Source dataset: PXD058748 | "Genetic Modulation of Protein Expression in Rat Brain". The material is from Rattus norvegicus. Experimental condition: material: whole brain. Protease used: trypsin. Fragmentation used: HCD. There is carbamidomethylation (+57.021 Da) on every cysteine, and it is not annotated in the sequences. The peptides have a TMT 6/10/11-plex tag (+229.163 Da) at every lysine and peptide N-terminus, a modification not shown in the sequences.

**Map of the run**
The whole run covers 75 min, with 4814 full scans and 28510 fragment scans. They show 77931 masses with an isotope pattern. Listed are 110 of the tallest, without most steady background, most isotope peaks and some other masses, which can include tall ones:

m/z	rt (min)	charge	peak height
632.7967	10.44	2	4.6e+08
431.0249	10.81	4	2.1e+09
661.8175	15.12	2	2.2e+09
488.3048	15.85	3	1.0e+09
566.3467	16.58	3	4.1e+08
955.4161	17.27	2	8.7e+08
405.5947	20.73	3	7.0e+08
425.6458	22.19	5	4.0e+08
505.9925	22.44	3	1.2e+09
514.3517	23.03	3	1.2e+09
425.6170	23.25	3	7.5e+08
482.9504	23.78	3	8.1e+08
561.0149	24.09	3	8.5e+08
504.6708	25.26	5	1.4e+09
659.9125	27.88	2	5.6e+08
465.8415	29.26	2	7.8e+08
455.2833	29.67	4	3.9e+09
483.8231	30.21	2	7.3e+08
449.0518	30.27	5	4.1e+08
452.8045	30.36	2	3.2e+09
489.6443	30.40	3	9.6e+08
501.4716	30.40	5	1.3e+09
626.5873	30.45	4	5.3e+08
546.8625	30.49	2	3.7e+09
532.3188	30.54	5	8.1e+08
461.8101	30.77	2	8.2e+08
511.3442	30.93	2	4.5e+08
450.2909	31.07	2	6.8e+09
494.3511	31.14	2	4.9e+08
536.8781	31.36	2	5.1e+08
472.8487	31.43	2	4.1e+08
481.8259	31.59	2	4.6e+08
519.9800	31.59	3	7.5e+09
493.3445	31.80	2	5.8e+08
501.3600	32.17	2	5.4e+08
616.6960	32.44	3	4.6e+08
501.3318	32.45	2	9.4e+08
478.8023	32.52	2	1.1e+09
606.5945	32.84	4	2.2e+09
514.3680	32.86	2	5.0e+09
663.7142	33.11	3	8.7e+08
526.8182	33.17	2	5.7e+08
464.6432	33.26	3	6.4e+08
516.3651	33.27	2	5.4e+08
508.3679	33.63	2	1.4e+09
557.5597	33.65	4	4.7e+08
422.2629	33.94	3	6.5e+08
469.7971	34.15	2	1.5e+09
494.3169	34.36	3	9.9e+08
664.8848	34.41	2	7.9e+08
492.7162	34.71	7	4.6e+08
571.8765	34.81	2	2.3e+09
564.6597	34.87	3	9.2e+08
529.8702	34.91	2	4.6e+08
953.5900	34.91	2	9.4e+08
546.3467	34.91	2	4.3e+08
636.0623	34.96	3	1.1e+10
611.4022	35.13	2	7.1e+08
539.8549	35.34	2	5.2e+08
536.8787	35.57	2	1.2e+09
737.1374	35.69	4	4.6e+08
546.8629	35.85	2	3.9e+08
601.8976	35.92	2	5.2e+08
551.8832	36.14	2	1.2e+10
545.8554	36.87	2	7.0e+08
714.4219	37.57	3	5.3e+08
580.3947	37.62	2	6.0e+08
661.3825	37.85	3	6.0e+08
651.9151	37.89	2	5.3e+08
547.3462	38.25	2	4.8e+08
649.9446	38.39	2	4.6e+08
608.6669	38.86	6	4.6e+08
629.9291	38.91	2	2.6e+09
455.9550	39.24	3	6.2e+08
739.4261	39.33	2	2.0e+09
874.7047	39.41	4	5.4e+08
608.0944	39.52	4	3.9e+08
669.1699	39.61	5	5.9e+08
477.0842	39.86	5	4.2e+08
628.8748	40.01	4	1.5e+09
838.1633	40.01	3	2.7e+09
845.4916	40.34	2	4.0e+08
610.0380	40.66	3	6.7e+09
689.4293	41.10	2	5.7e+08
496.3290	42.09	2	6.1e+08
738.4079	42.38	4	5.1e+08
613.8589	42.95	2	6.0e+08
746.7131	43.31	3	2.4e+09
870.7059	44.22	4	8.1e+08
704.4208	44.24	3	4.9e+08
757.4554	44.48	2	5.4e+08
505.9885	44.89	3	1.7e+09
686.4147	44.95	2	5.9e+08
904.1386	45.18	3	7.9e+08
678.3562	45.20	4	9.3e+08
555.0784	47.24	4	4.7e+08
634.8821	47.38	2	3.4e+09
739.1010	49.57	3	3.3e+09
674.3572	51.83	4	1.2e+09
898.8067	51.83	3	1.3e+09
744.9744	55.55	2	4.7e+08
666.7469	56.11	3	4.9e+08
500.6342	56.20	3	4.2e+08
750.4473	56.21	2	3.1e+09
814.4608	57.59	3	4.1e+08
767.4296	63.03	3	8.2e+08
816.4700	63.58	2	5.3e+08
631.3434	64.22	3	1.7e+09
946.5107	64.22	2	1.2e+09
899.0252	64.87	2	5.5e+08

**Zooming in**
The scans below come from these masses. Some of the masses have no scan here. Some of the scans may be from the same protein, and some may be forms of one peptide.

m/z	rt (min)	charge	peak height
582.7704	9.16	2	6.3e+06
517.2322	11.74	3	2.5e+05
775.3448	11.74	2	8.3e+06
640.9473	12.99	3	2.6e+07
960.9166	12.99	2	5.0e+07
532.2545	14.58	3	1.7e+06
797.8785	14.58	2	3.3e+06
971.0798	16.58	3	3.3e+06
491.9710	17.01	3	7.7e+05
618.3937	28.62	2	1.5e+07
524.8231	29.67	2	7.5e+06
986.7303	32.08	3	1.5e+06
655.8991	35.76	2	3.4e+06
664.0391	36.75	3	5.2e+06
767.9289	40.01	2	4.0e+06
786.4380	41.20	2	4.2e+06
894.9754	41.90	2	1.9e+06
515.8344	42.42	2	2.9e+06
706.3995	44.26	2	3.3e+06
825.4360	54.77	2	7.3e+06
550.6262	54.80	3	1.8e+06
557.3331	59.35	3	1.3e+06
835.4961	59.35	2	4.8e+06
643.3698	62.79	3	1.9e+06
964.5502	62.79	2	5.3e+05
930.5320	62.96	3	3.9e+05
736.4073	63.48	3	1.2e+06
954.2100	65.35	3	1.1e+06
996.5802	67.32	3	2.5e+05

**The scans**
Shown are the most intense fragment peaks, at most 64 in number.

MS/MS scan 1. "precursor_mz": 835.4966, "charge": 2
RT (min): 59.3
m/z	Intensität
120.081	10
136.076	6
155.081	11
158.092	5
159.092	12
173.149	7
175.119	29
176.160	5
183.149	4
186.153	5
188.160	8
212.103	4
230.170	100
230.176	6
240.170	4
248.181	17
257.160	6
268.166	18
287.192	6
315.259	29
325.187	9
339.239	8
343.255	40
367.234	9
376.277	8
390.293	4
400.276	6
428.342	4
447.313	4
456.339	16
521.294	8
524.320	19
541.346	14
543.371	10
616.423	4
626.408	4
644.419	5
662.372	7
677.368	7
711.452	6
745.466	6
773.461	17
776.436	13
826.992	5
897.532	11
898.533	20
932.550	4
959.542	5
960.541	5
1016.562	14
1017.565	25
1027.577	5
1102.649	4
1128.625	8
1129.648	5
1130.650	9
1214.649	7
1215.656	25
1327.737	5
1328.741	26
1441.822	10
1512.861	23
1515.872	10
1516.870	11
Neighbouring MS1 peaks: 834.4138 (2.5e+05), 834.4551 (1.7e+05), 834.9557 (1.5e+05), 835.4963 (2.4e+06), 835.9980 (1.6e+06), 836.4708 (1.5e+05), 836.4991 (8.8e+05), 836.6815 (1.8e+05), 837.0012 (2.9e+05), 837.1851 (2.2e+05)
Peptide call: LLSTEWGLPGLVR 0.99
From: PRELI domain containing 3A (Prelid3a, D3ZAN9)
Ions assigned: y(1)+ at 175.119, y(5)+ at 541.346, y(7)+ at 711.452, y(8)+ at 897.532, y(11)+ at 1214.649, y(12)+ at 1327.737, b(1)+ at 343.255, b(2)+ at 456.339, b(3)+ at 543.371, b(4)+ at 644.419, b(5)+ at 773.461, b(6)+ at 959.542, b(7)+ at 1016.562, b(8)+ at 1129.648, y(1)-NH3+ at 158.092, y(2)-NH3+ at 257.160, y(5)-NH3+ at 524.320, b(4)-H2O+ at 626.408, a(1)+ at 315.259, a(2)+ at 428.342, a(4)+ at 616.423, a(5)+ at 745.466, GLP internal at 268.166, GLPG internal at 325.187, PGLV internal at 367.234, imm W at 159.092, cleaved tag at 230.170, b(6)+ isotope at 960.541

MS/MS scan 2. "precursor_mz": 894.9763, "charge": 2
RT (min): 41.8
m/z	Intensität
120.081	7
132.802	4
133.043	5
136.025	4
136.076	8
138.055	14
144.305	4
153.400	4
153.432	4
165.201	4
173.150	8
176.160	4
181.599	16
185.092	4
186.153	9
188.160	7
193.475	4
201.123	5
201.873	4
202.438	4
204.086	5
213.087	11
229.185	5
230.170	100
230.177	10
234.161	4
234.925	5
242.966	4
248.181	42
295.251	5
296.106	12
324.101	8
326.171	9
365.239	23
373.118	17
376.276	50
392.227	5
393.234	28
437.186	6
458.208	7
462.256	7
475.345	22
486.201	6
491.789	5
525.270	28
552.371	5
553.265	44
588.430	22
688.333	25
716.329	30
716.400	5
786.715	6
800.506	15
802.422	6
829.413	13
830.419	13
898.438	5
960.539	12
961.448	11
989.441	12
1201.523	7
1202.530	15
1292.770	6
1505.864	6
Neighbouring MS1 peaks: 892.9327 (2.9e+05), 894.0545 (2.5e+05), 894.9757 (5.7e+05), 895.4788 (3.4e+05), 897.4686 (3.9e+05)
Peptide call: YCYICPDIVK 0.99
From: a variant or close relative of Actin-related protein 3 (Actr3, Q4V7C7)
Ions assigned: y(1)+ at 376.276, y(2)+ at 475.345, y(3)+ at 588.430, y(5)+ at 800.506, y(6)+ at 960.539, b(1)+ at 393.234, b(2)+ at 553.265, b(3)+ at 716.329, b(4)+ at 829.413, b(5)+ at 989.441, b(7)+ at 1201.523, a(1)+ at 365.239, a(2)+ at 525.270, a(3)+ at 688.333, a(5)+ at 961.448, PD-CO internal at 185.092, PD internal at 213.087, CY-CO internal at 296.106, CY internal at 324.101, PDI internal at 326.171, CPD internal at 373.118, CYI internal at 437.186, ICPD internal at 486.201, imm C(cam) at 133.043, imm Y at 136.076, cleaved tag at 230.170, b(4)+ isotope at 830.419

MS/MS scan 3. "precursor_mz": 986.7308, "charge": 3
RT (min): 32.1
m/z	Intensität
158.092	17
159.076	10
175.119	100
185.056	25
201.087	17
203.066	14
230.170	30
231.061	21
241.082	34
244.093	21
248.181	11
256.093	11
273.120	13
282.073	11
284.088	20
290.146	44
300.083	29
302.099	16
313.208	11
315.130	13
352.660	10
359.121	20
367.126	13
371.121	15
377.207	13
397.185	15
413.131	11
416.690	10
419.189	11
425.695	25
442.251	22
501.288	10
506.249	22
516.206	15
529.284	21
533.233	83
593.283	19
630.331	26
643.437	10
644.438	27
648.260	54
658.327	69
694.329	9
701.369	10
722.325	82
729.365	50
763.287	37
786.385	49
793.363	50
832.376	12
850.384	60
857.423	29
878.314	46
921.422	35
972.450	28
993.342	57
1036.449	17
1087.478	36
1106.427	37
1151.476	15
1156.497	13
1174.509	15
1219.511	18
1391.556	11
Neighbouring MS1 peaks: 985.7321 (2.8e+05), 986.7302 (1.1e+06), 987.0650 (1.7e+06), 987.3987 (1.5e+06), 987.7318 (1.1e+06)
Peptide call: M(ox)ESEAGADDSAEEGDLLDDDDNEDR 0.99
From: Heterogeneous nuclear ribonucleoprotein C (Hnrnpc, G3V9R8)
Ions assigned: y(1)+ at 175.119, y(2)+ at 290.146, y(3)+ at 419.189, y(4)+ at 533.233, y(5)+ at 648.260, y(6)+ at 763.287, y(7)+ at 878.314, y(8)+ at 993.342, y(9)+ at 1106.427, y(10)+ at 1219.511, y(12)+ at 1391.556, b(1)+ at 377.207, b(2)+ at 506.249, b(3)+ at 593.283, b(4)+ at 722.325, b(5)+ at 793.363, b(6)+ at 850.384, b(7)+ at 921.422, b(8)+ at 1036.449, b(9)+ at 1151.476, y(1)-NH3+ at 158.092, y(2)-NH3+ at 273.120, y(4)-NH3+ at 516.206, b(2)-CH4SO+ at 442.251, b(3)-CH4SO+ at 529.284, b(4)-CH4SO+ at 658.327, b(5)-CH4SO+ at 729.365, b(6)-CH4SO+ at 786.385, b(6)-H2O+ at 832.376, b(7)-CH4SO+ at 857.423, b(8)-CH4SO+ at 972.450, b(9)-CH4SO+ at 1087.478, b(10)-CH4SO+ at 1174.509, a(4)+ at 694.329, SA internal at 159.076, DS-H2O internal at 185.056, EA internal at 201.087, DS internal at 203.066, DD internal at 231.061, NE internal at 244.093, ADD internal at 302.099, AGAD internal at 315.130, DNE internal at 359.121, cleaved tag at 230.170

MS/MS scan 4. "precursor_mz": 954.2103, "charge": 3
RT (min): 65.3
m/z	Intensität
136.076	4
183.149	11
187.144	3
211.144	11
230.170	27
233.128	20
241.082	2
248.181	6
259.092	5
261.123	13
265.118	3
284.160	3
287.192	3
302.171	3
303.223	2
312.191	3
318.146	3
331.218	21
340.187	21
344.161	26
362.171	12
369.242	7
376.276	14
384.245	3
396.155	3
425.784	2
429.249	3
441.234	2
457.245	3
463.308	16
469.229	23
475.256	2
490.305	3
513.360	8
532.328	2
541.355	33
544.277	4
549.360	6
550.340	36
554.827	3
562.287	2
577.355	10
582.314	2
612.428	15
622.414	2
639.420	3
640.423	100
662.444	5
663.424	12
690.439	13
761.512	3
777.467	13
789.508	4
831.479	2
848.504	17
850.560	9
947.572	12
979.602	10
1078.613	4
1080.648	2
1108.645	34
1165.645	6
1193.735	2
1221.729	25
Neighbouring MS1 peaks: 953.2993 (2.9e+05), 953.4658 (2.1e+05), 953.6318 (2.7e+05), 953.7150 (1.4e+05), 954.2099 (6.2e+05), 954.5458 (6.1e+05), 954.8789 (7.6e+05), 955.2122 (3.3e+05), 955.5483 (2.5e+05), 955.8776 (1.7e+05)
Peptide call: TPIVPLEELPYTLSMVANISSK 0.99
From: von Willebrand factor A domain-containing protein 5A (Vwa5al1, D4A1U8)
Ions assigned: y(1)+ at 376.276, y(2)+ at 463.308, y(3)+ at 550.340, y(4)+ at 663.424, y(5)+ at 777.467, y(6)+ at 848.504, y(7)+ at 947.572, y(8)+ at 1078.613, y(9)+ at 1165.645, b(1)+ at 331.218, b(3)+ at 541.355, b(4)+ at 640.423, b(6)+ at 850.560, b(7)+ at 979.602, b(8)+ at 1108.645, b(9)+ at 1221.729, y(3)-H2O+ at 532.328, y(6)-NH3+ at 831.479, b(4)-H2O+ at 622.414, a(1)+ at 303.223, a(3)+ at 513.360, a(4)+ at 612.428, a(8)+ at 1080.648, a(9)+ at 1193.735, PI-CO internal at 183.149, PI internal at 211.144, PY-CO internal at 233.128, EE-H2O internal at 241.082, EE internal at 259.092, PY internal at 261.123, YT internal at 265.118, TLS-H2O internal at 284.160, TLS internal at 302.171, SMV internal at 318.146, PLE internal at 340.187, PYT-H2O internal at 344.161, PYT internal at 362.171, PLEE internal at 469.229, LPYT internal at 475.256, PYTLS internal at 562.287, PLEEL internal at 582.314, imm Y at 136.076, cleaved tag at 230.170

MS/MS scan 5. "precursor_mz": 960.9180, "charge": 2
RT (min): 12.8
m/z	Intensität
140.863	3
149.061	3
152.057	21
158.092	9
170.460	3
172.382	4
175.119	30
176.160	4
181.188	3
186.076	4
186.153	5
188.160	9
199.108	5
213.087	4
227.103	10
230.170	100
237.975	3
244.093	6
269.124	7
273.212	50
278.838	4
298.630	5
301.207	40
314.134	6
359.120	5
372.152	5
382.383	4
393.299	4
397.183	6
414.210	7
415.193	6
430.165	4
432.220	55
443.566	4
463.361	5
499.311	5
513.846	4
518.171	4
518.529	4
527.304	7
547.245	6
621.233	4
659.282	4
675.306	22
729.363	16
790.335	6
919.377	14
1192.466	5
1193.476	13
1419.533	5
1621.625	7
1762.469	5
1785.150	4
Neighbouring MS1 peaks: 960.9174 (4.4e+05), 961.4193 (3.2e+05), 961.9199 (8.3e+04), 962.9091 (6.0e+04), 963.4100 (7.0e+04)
Peptide call: APESDTGDEDQDQER 0.99
From: Band 4.1-like protein 1 (Epb41l1, Q9WTP0)
Ions assigned: y(1)+ at 175.119, y(3)+ at 432.220, y(4)+ at 547.245, y(5)+ at 675.306, y(6)+ at 790.335, y(7)+ at 919.377, y(10)+ at 1192.466, b(1)+ at 301.207, b(3)+ at 527.304, b(5)+ at 729.363, y(1)-NH3+ at 158.092, y(3)-H2O+ at 414.210, y(3)-NH3+ at 415.193, a(1)+ at 273.212, a(3)+ at 499.311, PE-CO internal at 199.108, PE internal at 227.103, DQ internal at 244.093, PES internal at 314.134, DQD internal at 359.120, QDQ internal at 372.152, cleaved tag at 230.170

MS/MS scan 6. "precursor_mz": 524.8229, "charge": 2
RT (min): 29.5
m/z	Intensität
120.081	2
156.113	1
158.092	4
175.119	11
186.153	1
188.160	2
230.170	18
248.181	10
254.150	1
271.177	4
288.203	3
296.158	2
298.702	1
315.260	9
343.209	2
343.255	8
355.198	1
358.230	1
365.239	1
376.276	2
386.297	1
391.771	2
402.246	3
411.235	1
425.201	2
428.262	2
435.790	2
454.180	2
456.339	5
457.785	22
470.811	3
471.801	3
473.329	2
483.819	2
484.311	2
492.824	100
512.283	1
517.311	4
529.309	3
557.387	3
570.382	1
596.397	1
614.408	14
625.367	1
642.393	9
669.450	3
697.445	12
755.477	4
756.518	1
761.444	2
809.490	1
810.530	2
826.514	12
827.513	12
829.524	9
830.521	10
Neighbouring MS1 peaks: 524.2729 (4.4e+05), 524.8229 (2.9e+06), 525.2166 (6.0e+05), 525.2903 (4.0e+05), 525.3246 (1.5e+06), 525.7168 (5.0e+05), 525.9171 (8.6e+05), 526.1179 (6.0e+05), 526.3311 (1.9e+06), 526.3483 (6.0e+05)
Peptide call: ILTGM(ox)LR 0.99
From: Vesicle transport through interaction with t-SNAREs homolog 1A (Vti1a, Q9JI51)
Ions assigned: y(1)+ at 175.119, y(2)+ at 288.203, b(1)+ at 343.255, b(2)+ at 456.339, b(3)+ at 557.387, b(4)+ at 614.408, b(5)+ at 761.444, y(1)-NH3+ at 158.092, y(2)-NH3+ at 271.177, y(4)-CH4SO+ at 428.262, y(5)-CH4SO+ at 529.309, y(6)-CH4SO+ at 642.393, b(4)-H2O+ at 596.397, b(5)-CH4SO+ at 697.445, b(6)-CH4SO+ at 810.530, a(1)+ at 315.260, prec-CH4SO++ at 492.824, cleaved tag at 230.170

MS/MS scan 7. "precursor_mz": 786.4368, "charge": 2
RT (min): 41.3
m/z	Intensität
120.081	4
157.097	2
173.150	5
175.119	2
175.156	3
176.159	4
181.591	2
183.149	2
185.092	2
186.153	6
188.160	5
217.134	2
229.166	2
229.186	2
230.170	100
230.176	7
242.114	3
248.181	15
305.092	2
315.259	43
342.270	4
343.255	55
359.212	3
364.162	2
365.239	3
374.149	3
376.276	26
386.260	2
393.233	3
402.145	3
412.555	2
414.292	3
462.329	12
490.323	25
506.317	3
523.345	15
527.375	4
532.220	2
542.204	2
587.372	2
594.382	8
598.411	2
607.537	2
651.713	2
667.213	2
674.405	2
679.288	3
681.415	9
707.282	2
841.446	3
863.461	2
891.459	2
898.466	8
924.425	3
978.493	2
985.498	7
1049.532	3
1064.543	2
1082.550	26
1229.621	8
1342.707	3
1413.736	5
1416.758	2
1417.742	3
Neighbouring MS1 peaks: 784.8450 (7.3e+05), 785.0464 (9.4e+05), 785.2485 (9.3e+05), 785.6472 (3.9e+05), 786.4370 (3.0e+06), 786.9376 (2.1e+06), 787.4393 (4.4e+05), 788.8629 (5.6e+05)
Peptide call: LFPSGCSAFK 0.99
From: Dedicator of cytokinesis 11 (Dock11, A0A0G2JV16)
Ions assigned: y(1)+ at 376.276, y(2)+ at 523.345, y(3)+ at 594.382, y(4)+ at 681.415, y(5)+ at 841.446, y(6)+ at 898.466, y(7)+ at 985.498, y(8)+ at 1082.550, y(9)+ at 1229.621, b(1)+ at 343.255, b(2)+ at 490.323, b(3)+ at 587.372, b(4)+ at 674.405, b(6)+ at 891.459, b(7)+ at 978.493, b(8)+ at 1049.532, y(2)-NH3+ at 506.317, y(8)-H2O+ at 1064.543, a(1)+ at 315.259, a(2)+ at 462.329, a(6)+ at 863.461, PS-CO internal at 157.097, PS internal at 185.092, PSG internal at 242.114, SGC internal at 305.092, PSGC internal at 402.145, imm F at 120.081, cleaved tag at 230.170

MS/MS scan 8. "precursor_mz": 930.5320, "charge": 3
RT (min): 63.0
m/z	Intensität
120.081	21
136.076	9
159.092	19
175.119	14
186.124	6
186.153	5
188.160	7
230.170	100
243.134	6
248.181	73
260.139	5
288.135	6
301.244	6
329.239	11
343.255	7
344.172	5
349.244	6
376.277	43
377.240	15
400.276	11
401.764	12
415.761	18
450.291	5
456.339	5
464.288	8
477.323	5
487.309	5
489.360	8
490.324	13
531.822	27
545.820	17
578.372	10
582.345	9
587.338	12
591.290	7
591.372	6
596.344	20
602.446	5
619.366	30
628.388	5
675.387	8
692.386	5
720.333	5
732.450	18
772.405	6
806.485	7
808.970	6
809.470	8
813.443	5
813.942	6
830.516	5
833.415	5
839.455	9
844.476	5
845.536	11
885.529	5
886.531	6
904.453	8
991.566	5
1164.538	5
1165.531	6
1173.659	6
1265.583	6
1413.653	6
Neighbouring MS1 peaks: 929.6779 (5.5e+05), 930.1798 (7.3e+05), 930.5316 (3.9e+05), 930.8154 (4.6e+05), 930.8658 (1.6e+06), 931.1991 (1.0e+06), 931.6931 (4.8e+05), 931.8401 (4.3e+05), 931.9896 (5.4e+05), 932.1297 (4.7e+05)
Peptide call: FLELLPKDSDYYNMLLK 0.99
From: AP-2 complex subunit beta (Ap2b1, P62944)
Ions assigned: y(1)+ at 376.277, y(2)+ at 489.360, y(3)+ at 602.446, y(7)+ at 1173.659, y(7)++ at 587.338, b(1)+ at 377.240, b(2)+ at 490.324, b(3)+ at 619.366, b(4)+ at 732.450, b(5)+ at 845.536, b(10)++ at 808.970, a(1)+ at 349.244, a(3)+ at 591.372, PKDSD internal at 772.405, imm F at 120.081, imm Y at 136.076, cleaved tag at 230.170, b(10)++ isotope at 809.470

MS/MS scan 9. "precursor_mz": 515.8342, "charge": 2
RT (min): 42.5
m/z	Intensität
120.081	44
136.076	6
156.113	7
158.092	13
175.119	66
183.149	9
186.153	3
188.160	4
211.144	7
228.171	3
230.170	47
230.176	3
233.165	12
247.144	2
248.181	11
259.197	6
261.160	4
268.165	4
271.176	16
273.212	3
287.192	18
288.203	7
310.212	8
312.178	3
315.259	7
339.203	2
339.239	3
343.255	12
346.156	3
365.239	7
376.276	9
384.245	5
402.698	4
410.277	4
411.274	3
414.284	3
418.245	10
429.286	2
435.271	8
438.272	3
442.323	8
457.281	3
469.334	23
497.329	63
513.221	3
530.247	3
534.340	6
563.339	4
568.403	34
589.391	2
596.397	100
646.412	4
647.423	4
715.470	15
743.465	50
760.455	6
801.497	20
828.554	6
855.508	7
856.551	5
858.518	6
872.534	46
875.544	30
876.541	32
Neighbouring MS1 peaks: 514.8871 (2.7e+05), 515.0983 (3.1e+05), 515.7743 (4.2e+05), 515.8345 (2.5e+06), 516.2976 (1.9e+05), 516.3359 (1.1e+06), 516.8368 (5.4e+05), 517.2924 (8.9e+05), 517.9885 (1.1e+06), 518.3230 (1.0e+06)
Peptide call: GPLVFLR 0.99
From: Ribosome-releasing factor 2, mitochondrial (Gfm2, Q5BJP6)
Ions assigned: y(1)+ at 175.119, y(2)+ at 288.203, y(3)+ at 435.271, y(4)+ at 534.340, y(5)+ at 647.423, b(1)+ at 287.192, b(2)+ at 384.245, b(3)+ at 497.329, b(4)+ at 596.397, b(5)+ at 743.465, b(6)+ at 856.551, y(1)-NH3+ at 158.092, y(2)-NH3+ at 271.176, y(3)-NH3+ at 418.245, a(1)+ at 259.197, a(3)+ at 469.334, a(4)+ at 568.403, a(5)+ at 715.470, a(6)+ at 828.554, PL-CO internal at 183.149, PL internal at 211.144, FL-CO internal at 233.165, VF internal at 247.144, FL internal at 261.160, PLV internal at 310.212, PLVF internal at 457.281, imm F at 120.081, cleaved tag at 230.170

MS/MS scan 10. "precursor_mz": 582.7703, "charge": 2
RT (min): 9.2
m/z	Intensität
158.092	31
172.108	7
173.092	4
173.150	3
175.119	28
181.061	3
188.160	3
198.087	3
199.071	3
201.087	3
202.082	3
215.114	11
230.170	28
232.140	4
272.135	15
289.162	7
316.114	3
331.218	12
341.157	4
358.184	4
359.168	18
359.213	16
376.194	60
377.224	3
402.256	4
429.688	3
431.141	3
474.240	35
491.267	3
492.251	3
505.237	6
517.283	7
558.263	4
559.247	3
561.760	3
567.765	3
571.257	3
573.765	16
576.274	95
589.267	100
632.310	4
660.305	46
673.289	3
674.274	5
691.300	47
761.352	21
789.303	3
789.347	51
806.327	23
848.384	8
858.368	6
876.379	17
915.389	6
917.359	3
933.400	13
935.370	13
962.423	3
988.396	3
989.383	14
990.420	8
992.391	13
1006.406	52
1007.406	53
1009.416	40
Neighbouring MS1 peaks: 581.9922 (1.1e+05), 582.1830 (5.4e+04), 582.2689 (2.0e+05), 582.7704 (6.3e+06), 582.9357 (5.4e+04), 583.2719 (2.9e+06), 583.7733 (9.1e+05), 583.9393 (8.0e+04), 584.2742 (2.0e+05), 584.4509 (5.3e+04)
Peptide call: EDDAESGGR 0.99
From: Band 4.1-like protein 1 (Epb41l1, Q9WTP0)
Ions assigned: y(1)+ at 175.119, y(2)+ at 232.140, y(3)+ at 289.162, y(4)+ at 376.194, y(5)+ at 505.237, y(6)+ at 576.274, y(7)+ at 691.300, y(8)+ at 806.327, b(1)+ at 359.213, b(2)+ at 474.240, b(3)+ at 589.267, b(4)+ at 660.305, b(5)+ at 789.347, b(6)+ at 876.379, b(7)+ at 933.400, b(8)+ at 990.420, y(1)-NH3+ at 158.092, y(2)-NH3+ at 215.114, y(3)-NH3+ at 272.135, y(4)-H2O+ at 358.184, y(4)-NH3+ at 359.168, y(6)-H2O+ at 558.263, y(6)-NH3+ at 559.247, y(7)-H2O+ at 673.289, y(7)-NH3+ at 674.274, y(8)-NH3+ at 789.303, b(3)-H2O+ at 571.257, b(6)-H2O+ at 858.368, b(7)-H2O+ at 915.389, a(1)+ at 331.218, a(4)+ at 632.310, a(5)+ at 761.352, a(6)+ at 848.384, a(8)+ at 962.423, prec-H2O++ at 573.765, AE-CO internal at 173.092, AE internal at 201.087, SGG internal at 202.082, DAE internal at 316.114, DDAE internal at 431.141, cleaved tag at 230.170

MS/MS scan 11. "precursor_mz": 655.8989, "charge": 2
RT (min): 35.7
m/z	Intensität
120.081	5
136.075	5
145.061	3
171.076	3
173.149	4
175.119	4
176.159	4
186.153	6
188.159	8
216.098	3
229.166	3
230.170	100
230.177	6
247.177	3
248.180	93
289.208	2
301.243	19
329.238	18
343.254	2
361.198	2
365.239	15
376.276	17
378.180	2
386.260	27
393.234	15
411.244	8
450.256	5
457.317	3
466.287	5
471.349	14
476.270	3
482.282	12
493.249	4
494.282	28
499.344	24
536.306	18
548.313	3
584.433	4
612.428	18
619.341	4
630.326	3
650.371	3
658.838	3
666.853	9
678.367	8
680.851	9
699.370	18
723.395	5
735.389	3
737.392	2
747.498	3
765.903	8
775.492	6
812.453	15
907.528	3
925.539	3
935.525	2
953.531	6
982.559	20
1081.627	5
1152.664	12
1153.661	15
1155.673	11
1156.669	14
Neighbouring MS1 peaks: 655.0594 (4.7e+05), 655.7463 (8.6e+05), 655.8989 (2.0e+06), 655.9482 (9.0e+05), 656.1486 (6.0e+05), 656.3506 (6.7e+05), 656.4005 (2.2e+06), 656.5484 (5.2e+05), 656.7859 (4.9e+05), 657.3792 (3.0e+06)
Peptide call: VGILYCK 0.99
From: Signal-induced proliferation-associated 1 like 3 (Sipa1l3, F1LYG2)
Ions assigned: y(1)+ at 376.276, y(2)+ at 536.306, y(3)+ at 699.370, y(4)+ at 812.453, y(5)+ at 925.539, y(6)+ at 982.559, b(1)+ at 329.238, b(2)+ at 386.260, b(3)+ at 499.344, b(4)+ at 612.428, b(5)+ at 775.492, b(6)+ at 935.525, a(1)+ at 301.243, a(3)+ at 471.349, a(4)+ at 584.433, a(5)+ at 747.498, a(6)+ at 907.528, imm Y at 136.075, cleaved tag at 230.170

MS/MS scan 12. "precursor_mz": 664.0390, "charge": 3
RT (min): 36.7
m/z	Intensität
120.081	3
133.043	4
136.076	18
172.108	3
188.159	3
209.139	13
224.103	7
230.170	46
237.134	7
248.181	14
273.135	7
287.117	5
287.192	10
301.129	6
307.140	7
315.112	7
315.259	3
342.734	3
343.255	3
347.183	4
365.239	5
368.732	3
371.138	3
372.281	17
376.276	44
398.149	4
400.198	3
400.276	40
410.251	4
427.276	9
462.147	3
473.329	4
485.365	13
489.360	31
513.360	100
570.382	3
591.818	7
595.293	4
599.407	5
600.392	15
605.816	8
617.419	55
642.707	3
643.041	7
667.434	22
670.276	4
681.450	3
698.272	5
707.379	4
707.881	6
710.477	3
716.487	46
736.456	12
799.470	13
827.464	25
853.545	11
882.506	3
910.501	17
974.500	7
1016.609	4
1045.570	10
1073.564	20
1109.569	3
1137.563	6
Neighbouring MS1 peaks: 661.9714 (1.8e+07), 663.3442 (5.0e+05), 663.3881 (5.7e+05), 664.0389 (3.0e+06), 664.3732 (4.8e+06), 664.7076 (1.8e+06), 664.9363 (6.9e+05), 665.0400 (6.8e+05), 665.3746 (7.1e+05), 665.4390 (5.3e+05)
Peptide call: GLLPGCM(ox)YHVQLK 0.99
From: Nodal modulator 1 (Nomo1, D3ZSA9)
Ions assigned: y(1)+ at 376.276, y(2)+ at 489.360, y(3)+ at 617.419, y(4)+ at 716.487, y(5)+ at 853.545, y(5)++ at 427.276, y(6)+ at 1016.609, b(1)+ at 287.192, b(2)+ at 400.276, b(3)+ at 513.360, b(5)+ at 667.434, b(6)+ at 827.464, b(7)+ at 974.500, b(8)+ at 1137.563, y(3)-H2O+ at 599.407, y(3)-NH3+ at 600.392, b(7)-CH4SO+ at 910.501, b(8)-CH4SO+ at 1073.564, a(2)+ at 372.281, a(3)+ at 485.365, a(6)+ at 799.470, a(8)+ at 1109.569, prec-CH4SO+++ at 642.707, HV-CO internal at 209.139, HV internal at 237.134, YH-CO internal at 273.135, YH internal at 301.129, PGC internal at 315.112, YHV internal at 400.198, PGCM(ox) internal at 462.147, imm C(cam) at 133.043, imm Y at 136.076, cleaved tag at 230.170

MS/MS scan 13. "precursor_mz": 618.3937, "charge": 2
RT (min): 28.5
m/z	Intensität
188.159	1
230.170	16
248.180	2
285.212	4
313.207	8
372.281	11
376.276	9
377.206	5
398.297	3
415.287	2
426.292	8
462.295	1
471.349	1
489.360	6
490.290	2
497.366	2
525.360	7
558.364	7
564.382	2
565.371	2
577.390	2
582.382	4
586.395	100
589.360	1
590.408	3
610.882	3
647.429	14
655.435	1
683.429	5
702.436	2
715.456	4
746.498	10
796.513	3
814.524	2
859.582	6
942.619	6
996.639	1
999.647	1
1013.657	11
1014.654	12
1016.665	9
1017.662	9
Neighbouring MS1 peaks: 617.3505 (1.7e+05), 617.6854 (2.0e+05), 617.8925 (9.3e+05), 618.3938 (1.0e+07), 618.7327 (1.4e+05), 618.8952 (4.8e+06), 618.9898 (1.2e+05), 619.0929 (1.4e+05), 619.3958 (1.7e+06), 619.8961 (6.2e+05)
Peptide call: M(ox)IVGTLK 0.99
From: U6 snRNA-associated Sm-like protein LSm8 (Lsm8, A6IE42)
Ions assigned: y(1)+ at 376.276, y(2)+ at 489.360, y(3)+ at 590.408, y(4)+ at 647.429, y(5)+ at 746.498, y(6)+ at 859.582, b(1)+ at 377.206, b(2)+ at 490.290, b(3)+ at 589.360, y(2)-H2O+ at 471.349, b(2)-CH4SO+ at 426.292, b(3)-CH4SO+ at 525.360, b(4)-CH4SO+ at 582.382, b(5)-CH4SO+ at 683.429, b(6)-CH4SO+ at 796.513, a(2)+ at 462.295, prec-CH4SO++ at 586.395, cleaved tag at 230.170

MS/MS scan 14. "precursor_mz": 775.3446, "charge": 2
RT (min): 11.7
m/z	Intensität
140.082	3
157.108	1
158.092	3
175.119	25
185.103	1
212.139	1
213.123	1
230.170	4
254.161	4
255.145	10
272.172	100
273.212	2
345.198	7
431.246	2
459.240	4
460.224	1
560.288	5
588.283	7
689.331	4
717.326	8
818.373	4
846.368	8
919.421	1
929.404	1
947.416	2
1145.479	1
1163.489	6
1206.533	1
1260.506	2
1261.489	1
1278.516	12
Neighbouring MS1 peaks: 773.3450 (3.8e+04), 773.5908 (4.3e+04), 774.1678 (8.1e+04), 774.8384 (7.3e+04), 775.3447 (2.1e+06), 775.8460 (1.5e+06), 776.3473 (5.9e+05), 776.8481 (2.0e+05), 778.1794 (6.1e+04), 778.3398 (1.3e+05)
Peptide call: DNEEETTDDPR 0.99
From: Cell division cycle 5-like protein (Cdc5l, O08837)
Ions assigned: y(1)+ at 175.119, y(2)+ at 272.172, b(1)+ at 345.198, b(2)+ at 459.240, b(3)+ at 588.283, b(4)+ at 717.326, b(5)+ at 846.368, b(6)+ at 947.416, b(8)+ at 1163.489, b(9)+ at 1278.516, y(1)-H2O+ at 157.108, y(1)-NH3+ at 158.092, y(2)-H2O+ at 254.161, y(2)-NH3+ at 255.145, b(6)-H2O+ at 929.404, b(8)-H2O+ at 1145.479, b(9)-H2O+ at 1260.506, b(9)-NH3+ at 1261.489, a(2)+ at 431.246, a(3)+ at 560.288, a(4)+ at 689.331, a(5)+ at 818.373, a(6)+ at 919.421, cleaved tag at 230.170

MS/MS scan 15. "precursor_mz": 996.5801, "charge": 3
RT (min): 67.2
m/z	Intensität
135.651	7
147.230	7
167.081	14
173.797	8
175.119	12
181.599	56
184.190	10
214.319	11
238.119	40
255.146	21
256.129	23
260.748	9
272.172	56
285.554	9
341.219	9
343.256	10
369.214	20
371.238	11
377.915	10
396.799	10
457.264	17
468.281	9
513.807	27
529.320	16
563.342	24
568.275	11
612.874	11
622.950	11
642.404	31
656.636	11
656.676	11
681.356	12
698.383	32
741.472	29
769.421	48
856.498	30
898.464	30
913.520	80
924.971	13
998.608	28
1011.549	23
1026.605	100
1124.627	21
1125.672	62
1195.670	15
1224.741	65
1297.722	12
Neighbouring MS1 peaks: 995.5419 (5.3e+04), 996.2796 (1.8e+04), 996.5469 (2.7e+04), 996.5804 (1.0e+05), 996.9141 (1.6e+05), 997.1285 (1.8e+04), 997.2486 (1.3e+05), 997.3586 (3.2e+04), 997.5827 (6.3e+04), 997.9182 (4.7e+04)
Peptide call: LGELVDGLVVPSALVTAILEAPVTEPR 0.99
From: Vacuolar protein sorting-associated protein 52 homolog (Vps52, O55166)
Ions assigned: y(1)+ at 175.119, y(2)+ at 272.172, y(6)+ at 698.383, y(7)+ at 769.421, y(8)+ at 898.464, y(9)+ at 1011.549, y(10)+ at 1124.627, y(11)+ at 1195.670, b(1)+ at 343.256, b(3)+ at 529.320, b(4)+ at 642.404, b(5)+ at 741.472, b(6)+ at 856.498, b(7)+ at 913.520, b(8)+ at 1026.605, b(9)+ at 1125.672, b(10)+ at 1224.741, y(2)-NH3+ at 255.146, y(6)-NH3+ at 681.356, a(8)+ at 998.608, PSA-H2O internal at 238.119, PSA internal at 256.129, PSAL internal at 369.214, PSALV internal at 468.281

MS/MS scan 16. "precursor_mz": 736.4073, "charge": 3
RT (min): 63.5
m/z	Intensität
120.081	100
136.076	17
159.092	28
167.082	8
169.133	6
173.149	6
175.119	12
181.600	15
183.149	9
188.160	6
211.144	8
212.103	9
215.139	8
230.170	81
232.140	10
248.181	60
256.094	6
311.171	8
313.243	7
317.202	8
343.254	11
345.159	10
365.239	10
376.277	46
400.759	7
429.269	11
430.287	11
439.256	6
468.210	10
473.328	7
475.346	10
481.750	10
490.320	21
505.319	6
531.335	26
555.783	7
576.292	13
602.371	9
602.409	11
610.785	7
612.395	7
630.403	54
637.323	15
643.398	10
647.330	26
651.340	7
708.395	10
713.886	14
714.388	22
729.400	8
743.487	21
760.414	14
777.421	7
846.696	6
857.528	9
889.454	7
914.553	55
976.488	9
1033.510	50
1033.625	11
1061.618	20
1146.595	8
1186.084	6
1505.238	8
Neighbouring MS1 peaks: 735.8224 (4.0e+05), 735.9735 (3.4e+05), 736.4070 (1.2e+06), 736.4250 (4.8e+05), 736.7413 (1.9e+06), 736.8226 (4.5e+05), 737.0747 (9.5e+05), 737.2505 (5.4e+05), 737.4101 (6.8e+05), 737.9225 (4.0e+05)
Peptide call: SITVIGGGFLGSELACALGR 0.99
From: Apoptosis-inducing factor 1, mitochondrial (Aifm1, Q9JM53)
Ions assigned: y(1)+ at 175.119, y(2)+ at 232.140, y(5)+ at 576.292, y(6)+ at 647.330, y(7)+ at 760.414, y(8)+ at 889.454, y(9)+ at 976.488, y(10)+ at 1033.510, y(11)+ at 1146.595, b(1)+ at 317.202, b(2)+ at 430.287, b(3)+ at 531.335, b(4)+ at 630.403, b(5)+ at 743.487, b(7)+ at 857.528, b(8)+ at 914.553, b(9)+ at 1061.618, b(4)-H2O+ at 612.395, a(4)+ at 602.409, a(9)+ at 1033.625, IT internal at 215.139, LAC internal at 345.159, imm F at 120.081, cleaved tag at 230.170

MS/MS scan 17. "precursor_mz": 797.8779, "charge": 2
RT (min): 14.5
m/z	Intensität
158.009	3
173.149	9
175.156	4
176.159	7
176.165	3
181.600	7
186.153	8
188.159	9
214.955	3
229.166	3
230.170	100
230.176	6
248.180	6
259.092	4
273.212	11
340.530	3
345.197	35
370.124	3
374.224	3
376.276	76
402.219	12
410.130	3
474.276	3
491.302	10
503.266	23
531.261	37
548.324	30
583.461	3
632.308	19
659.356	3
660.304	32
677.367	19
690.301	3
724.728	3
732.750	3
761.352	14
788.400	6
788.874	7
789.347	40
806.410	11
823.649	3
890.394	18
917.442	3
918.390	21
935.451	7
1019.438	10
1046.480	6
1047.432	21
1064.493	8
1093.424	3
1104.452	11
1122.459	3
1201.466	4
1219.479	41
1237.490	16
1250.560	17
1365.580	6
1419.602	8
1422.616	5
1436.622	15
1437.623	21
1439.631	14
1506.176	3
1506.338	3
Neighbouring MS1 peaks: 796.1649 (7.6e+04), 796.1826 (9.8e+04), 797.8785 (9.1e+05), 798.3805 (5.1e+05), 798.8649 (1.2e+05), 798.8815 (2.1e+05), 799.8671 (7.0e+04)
Peptide call: DGEEEEEGDK 0.99
From: Enhancer trap locus 4 (Etl4, A0A8I6GEH8)
Ions assigned: y(1)+ at 376.276, y(2)+ at 491.302, y(3)+ at 548.324, y(4)+ at 677.367, y(5)+ at 806.410, y(6)+ at 935.451, y(7)+ at 1064.493, y(9)+ at 1250.560, b(1)+ at 345.197, b(2)+ at 402.219, b(3)+ at 531.261, b(4)+ at 660.304, b(5)+ at 789.347, b(6)+ at 918.390, b(7)+ at 1047.432, b(8)+ at 1104.452, b(9)+ at 1219.479, y(2)-NH3+ at 474.276, y(4)-H2O+ at 659.356, y(5)-H2O+ at 788.400, y(6)-H2O+ at 917.442, y(7)-H2O+ at 1046.480, b(9)-H2O+ at 1201.466, a(2)+ at 374.224, a(3)+ at 503.266, a(4)+ at 632.308, a(5)+ at 761.352, a(6)+ at 890.394, a(7)+ at 1019.438, prec-H2O++ at 788.874, EE internal at 259.092, cleaved tag at 230.170

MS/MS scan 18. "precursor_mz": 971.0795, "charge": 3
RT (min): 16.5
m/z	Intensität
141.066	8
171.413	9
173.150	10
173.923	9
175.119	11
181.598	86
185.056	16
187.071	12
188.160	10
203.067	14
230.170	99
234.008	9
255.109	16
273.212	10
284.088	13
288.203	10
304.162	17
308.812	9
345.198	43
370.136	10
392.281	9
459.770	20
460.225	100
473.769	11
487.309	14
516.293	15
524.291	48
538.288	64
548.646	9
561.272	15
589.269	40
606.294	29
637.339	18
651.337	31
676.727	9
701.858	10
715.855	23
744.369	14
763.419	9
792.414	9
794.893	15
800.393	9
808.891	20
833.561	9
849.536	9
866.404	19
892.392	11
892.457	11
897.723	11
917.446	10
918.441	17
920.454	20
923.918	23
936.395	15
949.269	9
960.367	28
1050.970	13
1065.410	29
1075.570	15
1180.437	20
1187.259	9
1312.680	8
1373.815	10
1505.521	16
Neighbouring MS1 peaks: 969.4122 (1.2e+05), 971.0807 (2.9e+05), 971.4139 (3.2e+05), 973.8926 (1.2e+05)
Peptide call: DDEKEPEEGEDDRDSANGEDDS 0.99
From: Heterogeneous nuclear ribonucleoprotein C (Hnrnpc, G3V9R8)
Ions assigned: y(10)+ at 1065.410, y(11)+ at 1180.437, b(1)+ at 345.198, b(2)+ at 460.225, b(3)+ at 589.269, b(4)++ at 473.769, b(5)+ at 1075.570, b(5)++ at 538.288, b(7)++ at 651.337, b(8)++ at 715.855, b(9)++ at 744.369, b(10)++ at 808.891, b(11)++ at 866.404, b(12)++ at 923.918, y(2)-H2O+ at 203.067, b(14)-NH3++ at 1050.970, a(3)+ at 561.272, cleaved tag at 230.170

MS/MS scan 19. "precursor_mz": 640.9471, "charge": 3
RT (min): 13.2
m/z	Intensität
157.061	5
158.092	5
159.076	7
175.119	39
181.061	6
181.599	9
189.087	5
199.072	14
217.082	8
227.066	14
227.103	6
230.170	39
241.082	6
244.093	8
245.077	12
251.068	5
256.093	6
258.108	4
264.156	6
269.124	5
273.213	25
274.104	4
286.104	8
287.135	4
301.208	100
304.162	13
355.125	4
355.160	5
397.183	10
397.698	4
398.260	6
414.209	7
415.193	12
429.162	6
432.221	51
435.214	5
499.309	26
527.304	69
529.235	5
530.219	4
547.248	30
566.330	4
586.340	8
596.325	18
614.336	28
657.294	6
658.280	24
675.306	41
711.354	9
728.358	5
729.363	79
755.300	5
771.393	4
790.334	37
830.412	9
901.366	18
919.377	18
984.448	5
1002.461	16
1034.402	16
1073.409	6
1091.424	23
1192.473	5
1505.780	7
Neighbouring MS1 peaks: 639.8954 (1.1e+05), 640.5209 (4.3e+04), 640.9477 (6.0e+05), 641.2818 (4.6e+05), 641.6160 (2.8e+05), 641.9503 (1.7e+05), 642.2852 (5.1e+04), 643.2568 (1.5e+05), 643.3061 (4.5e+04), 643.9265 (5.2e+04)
Same neutral mass as scan 5, at another charge and at about the same time. Recurring here: that scan's b(5)+, y(1)+, y(3)+, y(4)+, y(5)+, y(6)+, y(7)+ and y(10)+.
Peptide call: APESDTGDEDQDQER 0.99
From: Band 4.1-like protein 1 (Epb41l1, Q9WTP0)
Ions assigned: y(1)+ at 175.119, y(2)+ at 304.162, y(3)+ at 432.221, y(4)+ at 547.248, y(5)+ at 675.306, y(6)+ at 790.334, y(7)+ at 919.377, y(8)+ at 1034.402, y(9)+ at 1091.424, y(10)+ at 1192.473, b(1)+ at 301.208, b(2)+ at 398.260, b(3)+ at 527.304, b(4)+ at 614.336, b(5)+ at 729.363, b(6)+ at 830.412, b(8)+ at 1002.461, y(1)-NH3+ at 158.092, y(2)-NH3+ at 287.135, y(3)-H2O+ at 414.209, y(3)-NH3+ at 415.193, y(4)-H2O+ at 529.235, y(4)-NH3+ at 530.219, y(5)-H2O+ at 657.294, y(5)-NH3+ at 658.280, y(7)-H2O+ at 901.366, y(9)-H2O+ at 1073.409, b(4)-H2O+ at 596.325, b(5)-H2O+ at 711.354, b(8)-H2O+ at 984.448, a(1)+ at 273.213, a(3)+ at 499.309, a(4)+ at 586.340, TG internal at 159.076, ES-CO internal at 189.087, ES-H2O internal at 199.072, ES internal at 217.082, DE-H2O internal at 227.066, PE internal at 227.103, DQ internal at 244.093, DE internal at 245.077, DTG-H2O internal at 256.093, QE internal at 258.108, DTG internal at 274.104, PESD internal at 429.162, cleaved tag at 230.170

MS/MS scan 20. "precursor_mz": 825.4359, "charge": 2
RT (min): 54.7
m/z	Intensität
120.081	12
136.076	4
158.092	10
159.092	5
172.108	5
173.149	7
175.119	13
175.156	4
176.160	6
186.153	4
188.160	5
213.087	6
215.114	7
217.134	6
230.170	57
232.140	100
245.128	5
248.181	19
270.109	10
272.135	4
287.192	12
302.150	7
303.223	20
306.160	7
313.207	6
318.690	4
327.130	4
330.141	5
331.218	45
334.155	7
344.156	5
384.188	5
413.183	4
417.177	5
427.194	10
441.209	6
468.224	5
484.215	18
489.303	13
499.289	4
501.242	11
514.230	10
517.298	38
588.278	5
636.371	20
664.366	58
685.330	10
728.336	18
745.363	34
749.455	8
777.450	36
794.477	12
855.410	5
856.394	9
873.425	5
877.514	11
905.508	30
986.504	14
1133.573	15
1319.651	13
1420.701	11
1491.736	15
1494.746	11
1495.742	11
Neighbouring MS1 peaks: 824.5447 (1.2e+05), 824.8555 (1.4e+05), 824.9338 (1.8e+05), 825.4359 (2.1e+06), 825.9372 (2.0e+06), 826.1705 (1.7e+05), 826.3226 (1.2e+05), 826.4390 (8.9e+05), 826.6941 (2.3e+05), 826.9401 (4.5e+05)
Peptide call: TWFLQPFGPDGR 0.99
From: Thrombospondin type-1 domain-containing protein 7A (Thsd7a, F1MA97)
Ions assigned: y(1)+ at 175.119, y(2)+ at 232.140, y(5)+ at 501.242, y(7)+ at 745.363, y(8)+ at 873.425, y(9)+ at 986.504, y(10)+ at 1133.573, y(11)+ at 1319.651, b(1)+ at 331.218, b(2)+ at 517.298, b(3)+ at 664.366, b(4)+ at 777.450, b(5)+ at 905.508, y(1)-NH3+ at 158.092, y(2)-NH3+ at 215.114, y(3)-NH3+ at 330.141, y(4)-NH3+ at 427.194, y(5)-NH3+ at 484.215, y(7)-NH3+ at 728.336, y(8)-H2O+ at 855.410, y(8)-NH3+ at 856.394, b(2)-H2O+ at 499.289, a(1)+ at 303.223, a(2)+ at 489.303, a(3)+ at 636.371, a(4)+ at 749.455, a(5)+ at 877.514, PD internal at 213.087, PF-CO internal at 217.134, PF internal at 245.128, GPD internal at 270.109, PFG internal at 302.150, WF-CO internal at 306.160, GPDG internal at 327.130, WF internal at 334.155, FGPD internal at 417.177, PFGPD internal at 514.230, imm F at 120.081, imm W at 159.092, cleaved tag at 230.170

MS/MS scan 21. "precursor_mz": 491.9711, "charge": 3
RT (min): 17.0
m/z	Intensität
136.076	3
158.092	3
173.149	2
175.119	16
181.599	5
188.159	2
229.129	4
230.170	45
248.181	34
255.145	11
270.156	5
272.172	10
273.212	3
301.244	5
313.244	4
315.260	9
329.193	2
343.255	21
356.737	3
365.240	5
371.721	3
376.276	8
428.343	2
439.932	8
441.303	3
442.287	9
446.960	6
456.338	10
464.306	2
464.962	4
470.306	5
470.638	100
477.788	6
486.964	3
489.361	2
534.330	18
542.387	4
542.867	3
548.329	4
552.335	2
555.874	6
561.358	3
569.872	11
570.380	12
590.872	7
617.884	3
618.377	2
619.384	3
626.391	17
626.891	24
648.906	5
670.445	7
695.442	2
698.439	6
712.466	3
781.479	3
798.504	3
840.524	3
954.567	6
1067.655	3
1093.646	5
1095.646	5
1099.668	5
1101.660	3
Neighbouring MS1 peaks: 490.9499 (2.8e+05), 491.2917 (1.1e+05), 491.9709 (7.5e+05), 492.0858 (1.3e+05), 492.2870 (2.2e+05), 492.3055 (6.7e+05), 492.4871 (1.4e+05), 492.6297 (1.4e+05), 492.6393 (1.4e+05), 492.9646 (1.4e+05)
Peptide call: IINQM(ox)KPR 0.99
From: Cleavage and polyadenylation specificity factor subunit 2 (Cpsf2, A0A0G2KA08)
Ions assigned: y(1)+ at 175.119, y(2)+ at 272.172, b(1)+ at 343.255, b(2)+ at 456.338, b(3)+ at 570.380, b(4)+ at 698.439, y(1)-NH3+ at 158.092, y(2)-NH3+ at 255.145, y(4)-CH4SO+ at 712.466, y(5)-CH4SO+ at 840.524, y(6)-CH4SO+ at 954.567, y(7)-CH4SO+ at 1067.655, b(5)-CH4SO+ at 781.479, a(1)+ at 315.260, a(2)+ at 428.343, a(3)+ at 542.387, a(4)+ at 670.445, prec-CH4SO+++ at 470.638, cleaved tag at 230.170

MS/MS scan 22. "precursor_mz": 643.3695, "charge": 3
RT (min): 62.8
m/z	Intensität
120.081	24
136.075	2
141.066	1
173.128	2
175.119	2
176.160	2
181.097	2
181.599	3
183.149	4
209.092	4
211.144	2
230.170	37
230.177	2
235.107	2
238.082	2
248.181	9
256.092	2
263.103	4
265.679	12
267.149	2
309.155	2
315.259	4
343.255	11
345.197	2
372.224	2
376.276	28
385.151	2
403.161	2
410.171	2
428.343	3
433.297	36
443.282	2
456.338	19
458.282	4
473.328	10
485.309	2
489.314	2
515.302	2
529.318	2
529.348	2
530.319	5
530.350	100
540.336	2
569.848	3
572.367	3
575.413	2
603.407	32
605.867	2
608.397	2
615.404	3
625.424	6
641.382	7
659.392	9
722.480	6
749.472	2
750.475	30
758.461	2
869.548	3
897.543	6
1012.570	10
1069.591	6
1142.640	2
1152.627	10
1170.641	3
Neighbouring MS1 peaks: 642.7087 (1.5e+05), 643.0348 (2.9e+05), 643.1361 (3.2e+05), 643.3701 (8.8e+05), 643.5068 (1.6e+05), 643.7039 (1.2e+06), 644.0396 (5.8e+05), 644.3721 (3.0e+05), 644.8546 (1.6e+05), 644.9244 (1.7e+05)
Peptide call: LIFFFDGTVEPGK 0.99
From: Constitutive coactivator of peroxisome proliferator-activated receptor gamma (Fam120b, A0A0G2K8J8)
Ions assigned: y(1)+ at 376.276, y(2)+ at 433.297, y(3)+ at 530.350, y(3)++ at 265.679, y(4)+ at 659.392, y(5)+ at 758.461, b(1)+ at 343.255, b(2)+ at 456.338, b(3)+ at 603.407, b(4)+ at 750.475, b(5)+ at 897.543, b(6)+ at 1012.570, b(7)+ at 1069.591, b(8)+ at 1170.641, y(4)-H2O+ at 641.382, b(8)-H2O+ at 1152.627, a(1)+ at 315.259, a(2)+ at 428.343, a(3)+ at 575.413, a(4)+ at 722.480, a(5)+ at 869.548, a(8)+ at 1142.640, FD-CO internal at 235.107, FD internal at 263.103, FFD internal at 410.171, imm F at 120.081, cleaved tag at 230.170

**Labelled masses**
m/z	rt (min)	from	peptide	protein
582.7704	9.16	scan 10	EDDAESGGR	Epb41l1
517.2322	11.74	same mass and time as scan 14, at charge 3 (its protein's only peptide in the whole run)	DNEEETTDDPR	Cdc5l (rests on one peptide)
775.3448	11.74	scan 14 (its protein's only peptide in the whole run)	DNEEETTDDPR	Cdc5l (rests on one peptide)
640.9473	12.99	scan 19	APESDTGDEDQDQER	Epb41l1
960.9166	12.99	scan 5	APESDTGDEDQDQER	Epb41l1
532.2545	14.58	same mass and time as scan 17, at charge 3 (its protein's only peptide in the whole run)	DGEEEEEGDK	Etl4 (rests on one peptide)
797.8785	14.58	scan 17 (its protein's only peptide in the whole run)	DGEEEEEGDK	Etl4 (rests on one peptide)
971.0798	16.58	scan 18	DDEKEPEEGEDDRDSANGEDDS	Hnrnpc
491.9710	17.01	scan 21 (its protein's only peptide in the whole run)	IINQM(ox)KPR	Cpsf2 (rests on one peptide)
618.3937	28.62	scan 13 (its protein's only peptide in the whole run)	M(ox)IVGTLK	Lsm8 (rests on one peptide)
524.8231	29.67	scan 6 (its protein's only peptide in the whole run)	ILTGM(ox)LR	Vti1a (rests on one peptide)
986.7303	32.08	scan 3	M(ox)ESEAGADDSAEEGDLLDDDDNEDR	Hnrnpc
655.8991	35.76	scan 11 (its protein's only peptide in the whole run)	VGILYCK	Sipa1l3 (rests on one peptide)
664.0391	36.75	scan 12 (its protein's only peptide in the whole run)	GLLPGCM(ox)YHVQLK	Nomo1 (rests on one peptide)
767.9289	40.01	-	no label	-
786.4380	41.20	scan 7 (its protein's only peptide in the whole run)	LFPSGCSAFK	Dock11 (rests on one peptide)
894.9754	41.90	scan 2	YCYICPDIVK	a variant or close relative of Actr3
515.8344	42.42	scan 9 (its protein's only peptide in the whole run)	GPLVFLR	Gfm2 (rests on one peptide)
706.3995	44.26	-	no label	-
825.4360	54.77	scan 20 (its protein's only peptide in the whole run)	TWFLQPFGPDGR	Thsd7a (rests on one peptide)
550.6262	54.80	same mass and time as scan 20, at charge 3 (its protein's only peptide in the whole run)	TWFLQPFGPDGR	Thsd7a (rests on one peptide)
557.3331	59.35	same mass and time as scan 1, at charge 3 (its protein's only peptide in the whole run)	LLSTEWGLPGLVR	Prelid3a (rests on one peptide)
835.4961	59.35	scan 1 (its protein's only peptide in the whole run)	LLSTEWGLPGLVR	Prelid3a (rests on one peptide)
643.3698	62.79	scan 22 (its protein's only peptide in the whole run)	LIFFFDGTVEPGK	Fam120b (rests on one peptide)
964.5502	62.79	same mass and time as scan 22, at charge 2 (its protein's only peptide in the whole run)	LIFFFDGTVEPGK	Fam120b (rests on one peptide)
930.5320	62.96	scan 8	FLELLPKDSDYYNMLLK	Ap2b1
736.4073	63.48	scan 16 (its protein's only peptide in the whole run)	SITVIGGGFLGSELACALGR	Aifm1 (rests on one peptide)
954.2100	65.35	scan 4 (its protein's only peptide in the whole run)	TPIVPLEELPYTLSMVANISSK	Vwa5al1 (rests on one peptide)
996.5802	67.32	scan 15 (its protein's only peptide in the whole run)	LGELVDGLVVPSALVTAILEAPVTEPR	Vps52 (rests on one peptide)

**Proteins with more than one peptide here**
- Scans 3 and 18: 2 peptides of Heterogeneous nuclear ribonucleoprotein C (Hnrnpc, G3V9R8). These scans cover residues 244-268 and 277-298 of its 298 residues.
- Scans 5, 10 and 19: 2 peptides of Band 4.1-like protein 1 (Epb41l1, Q9WTP0). These scans cover residues 456-464 and 575-589 of its 879 residues.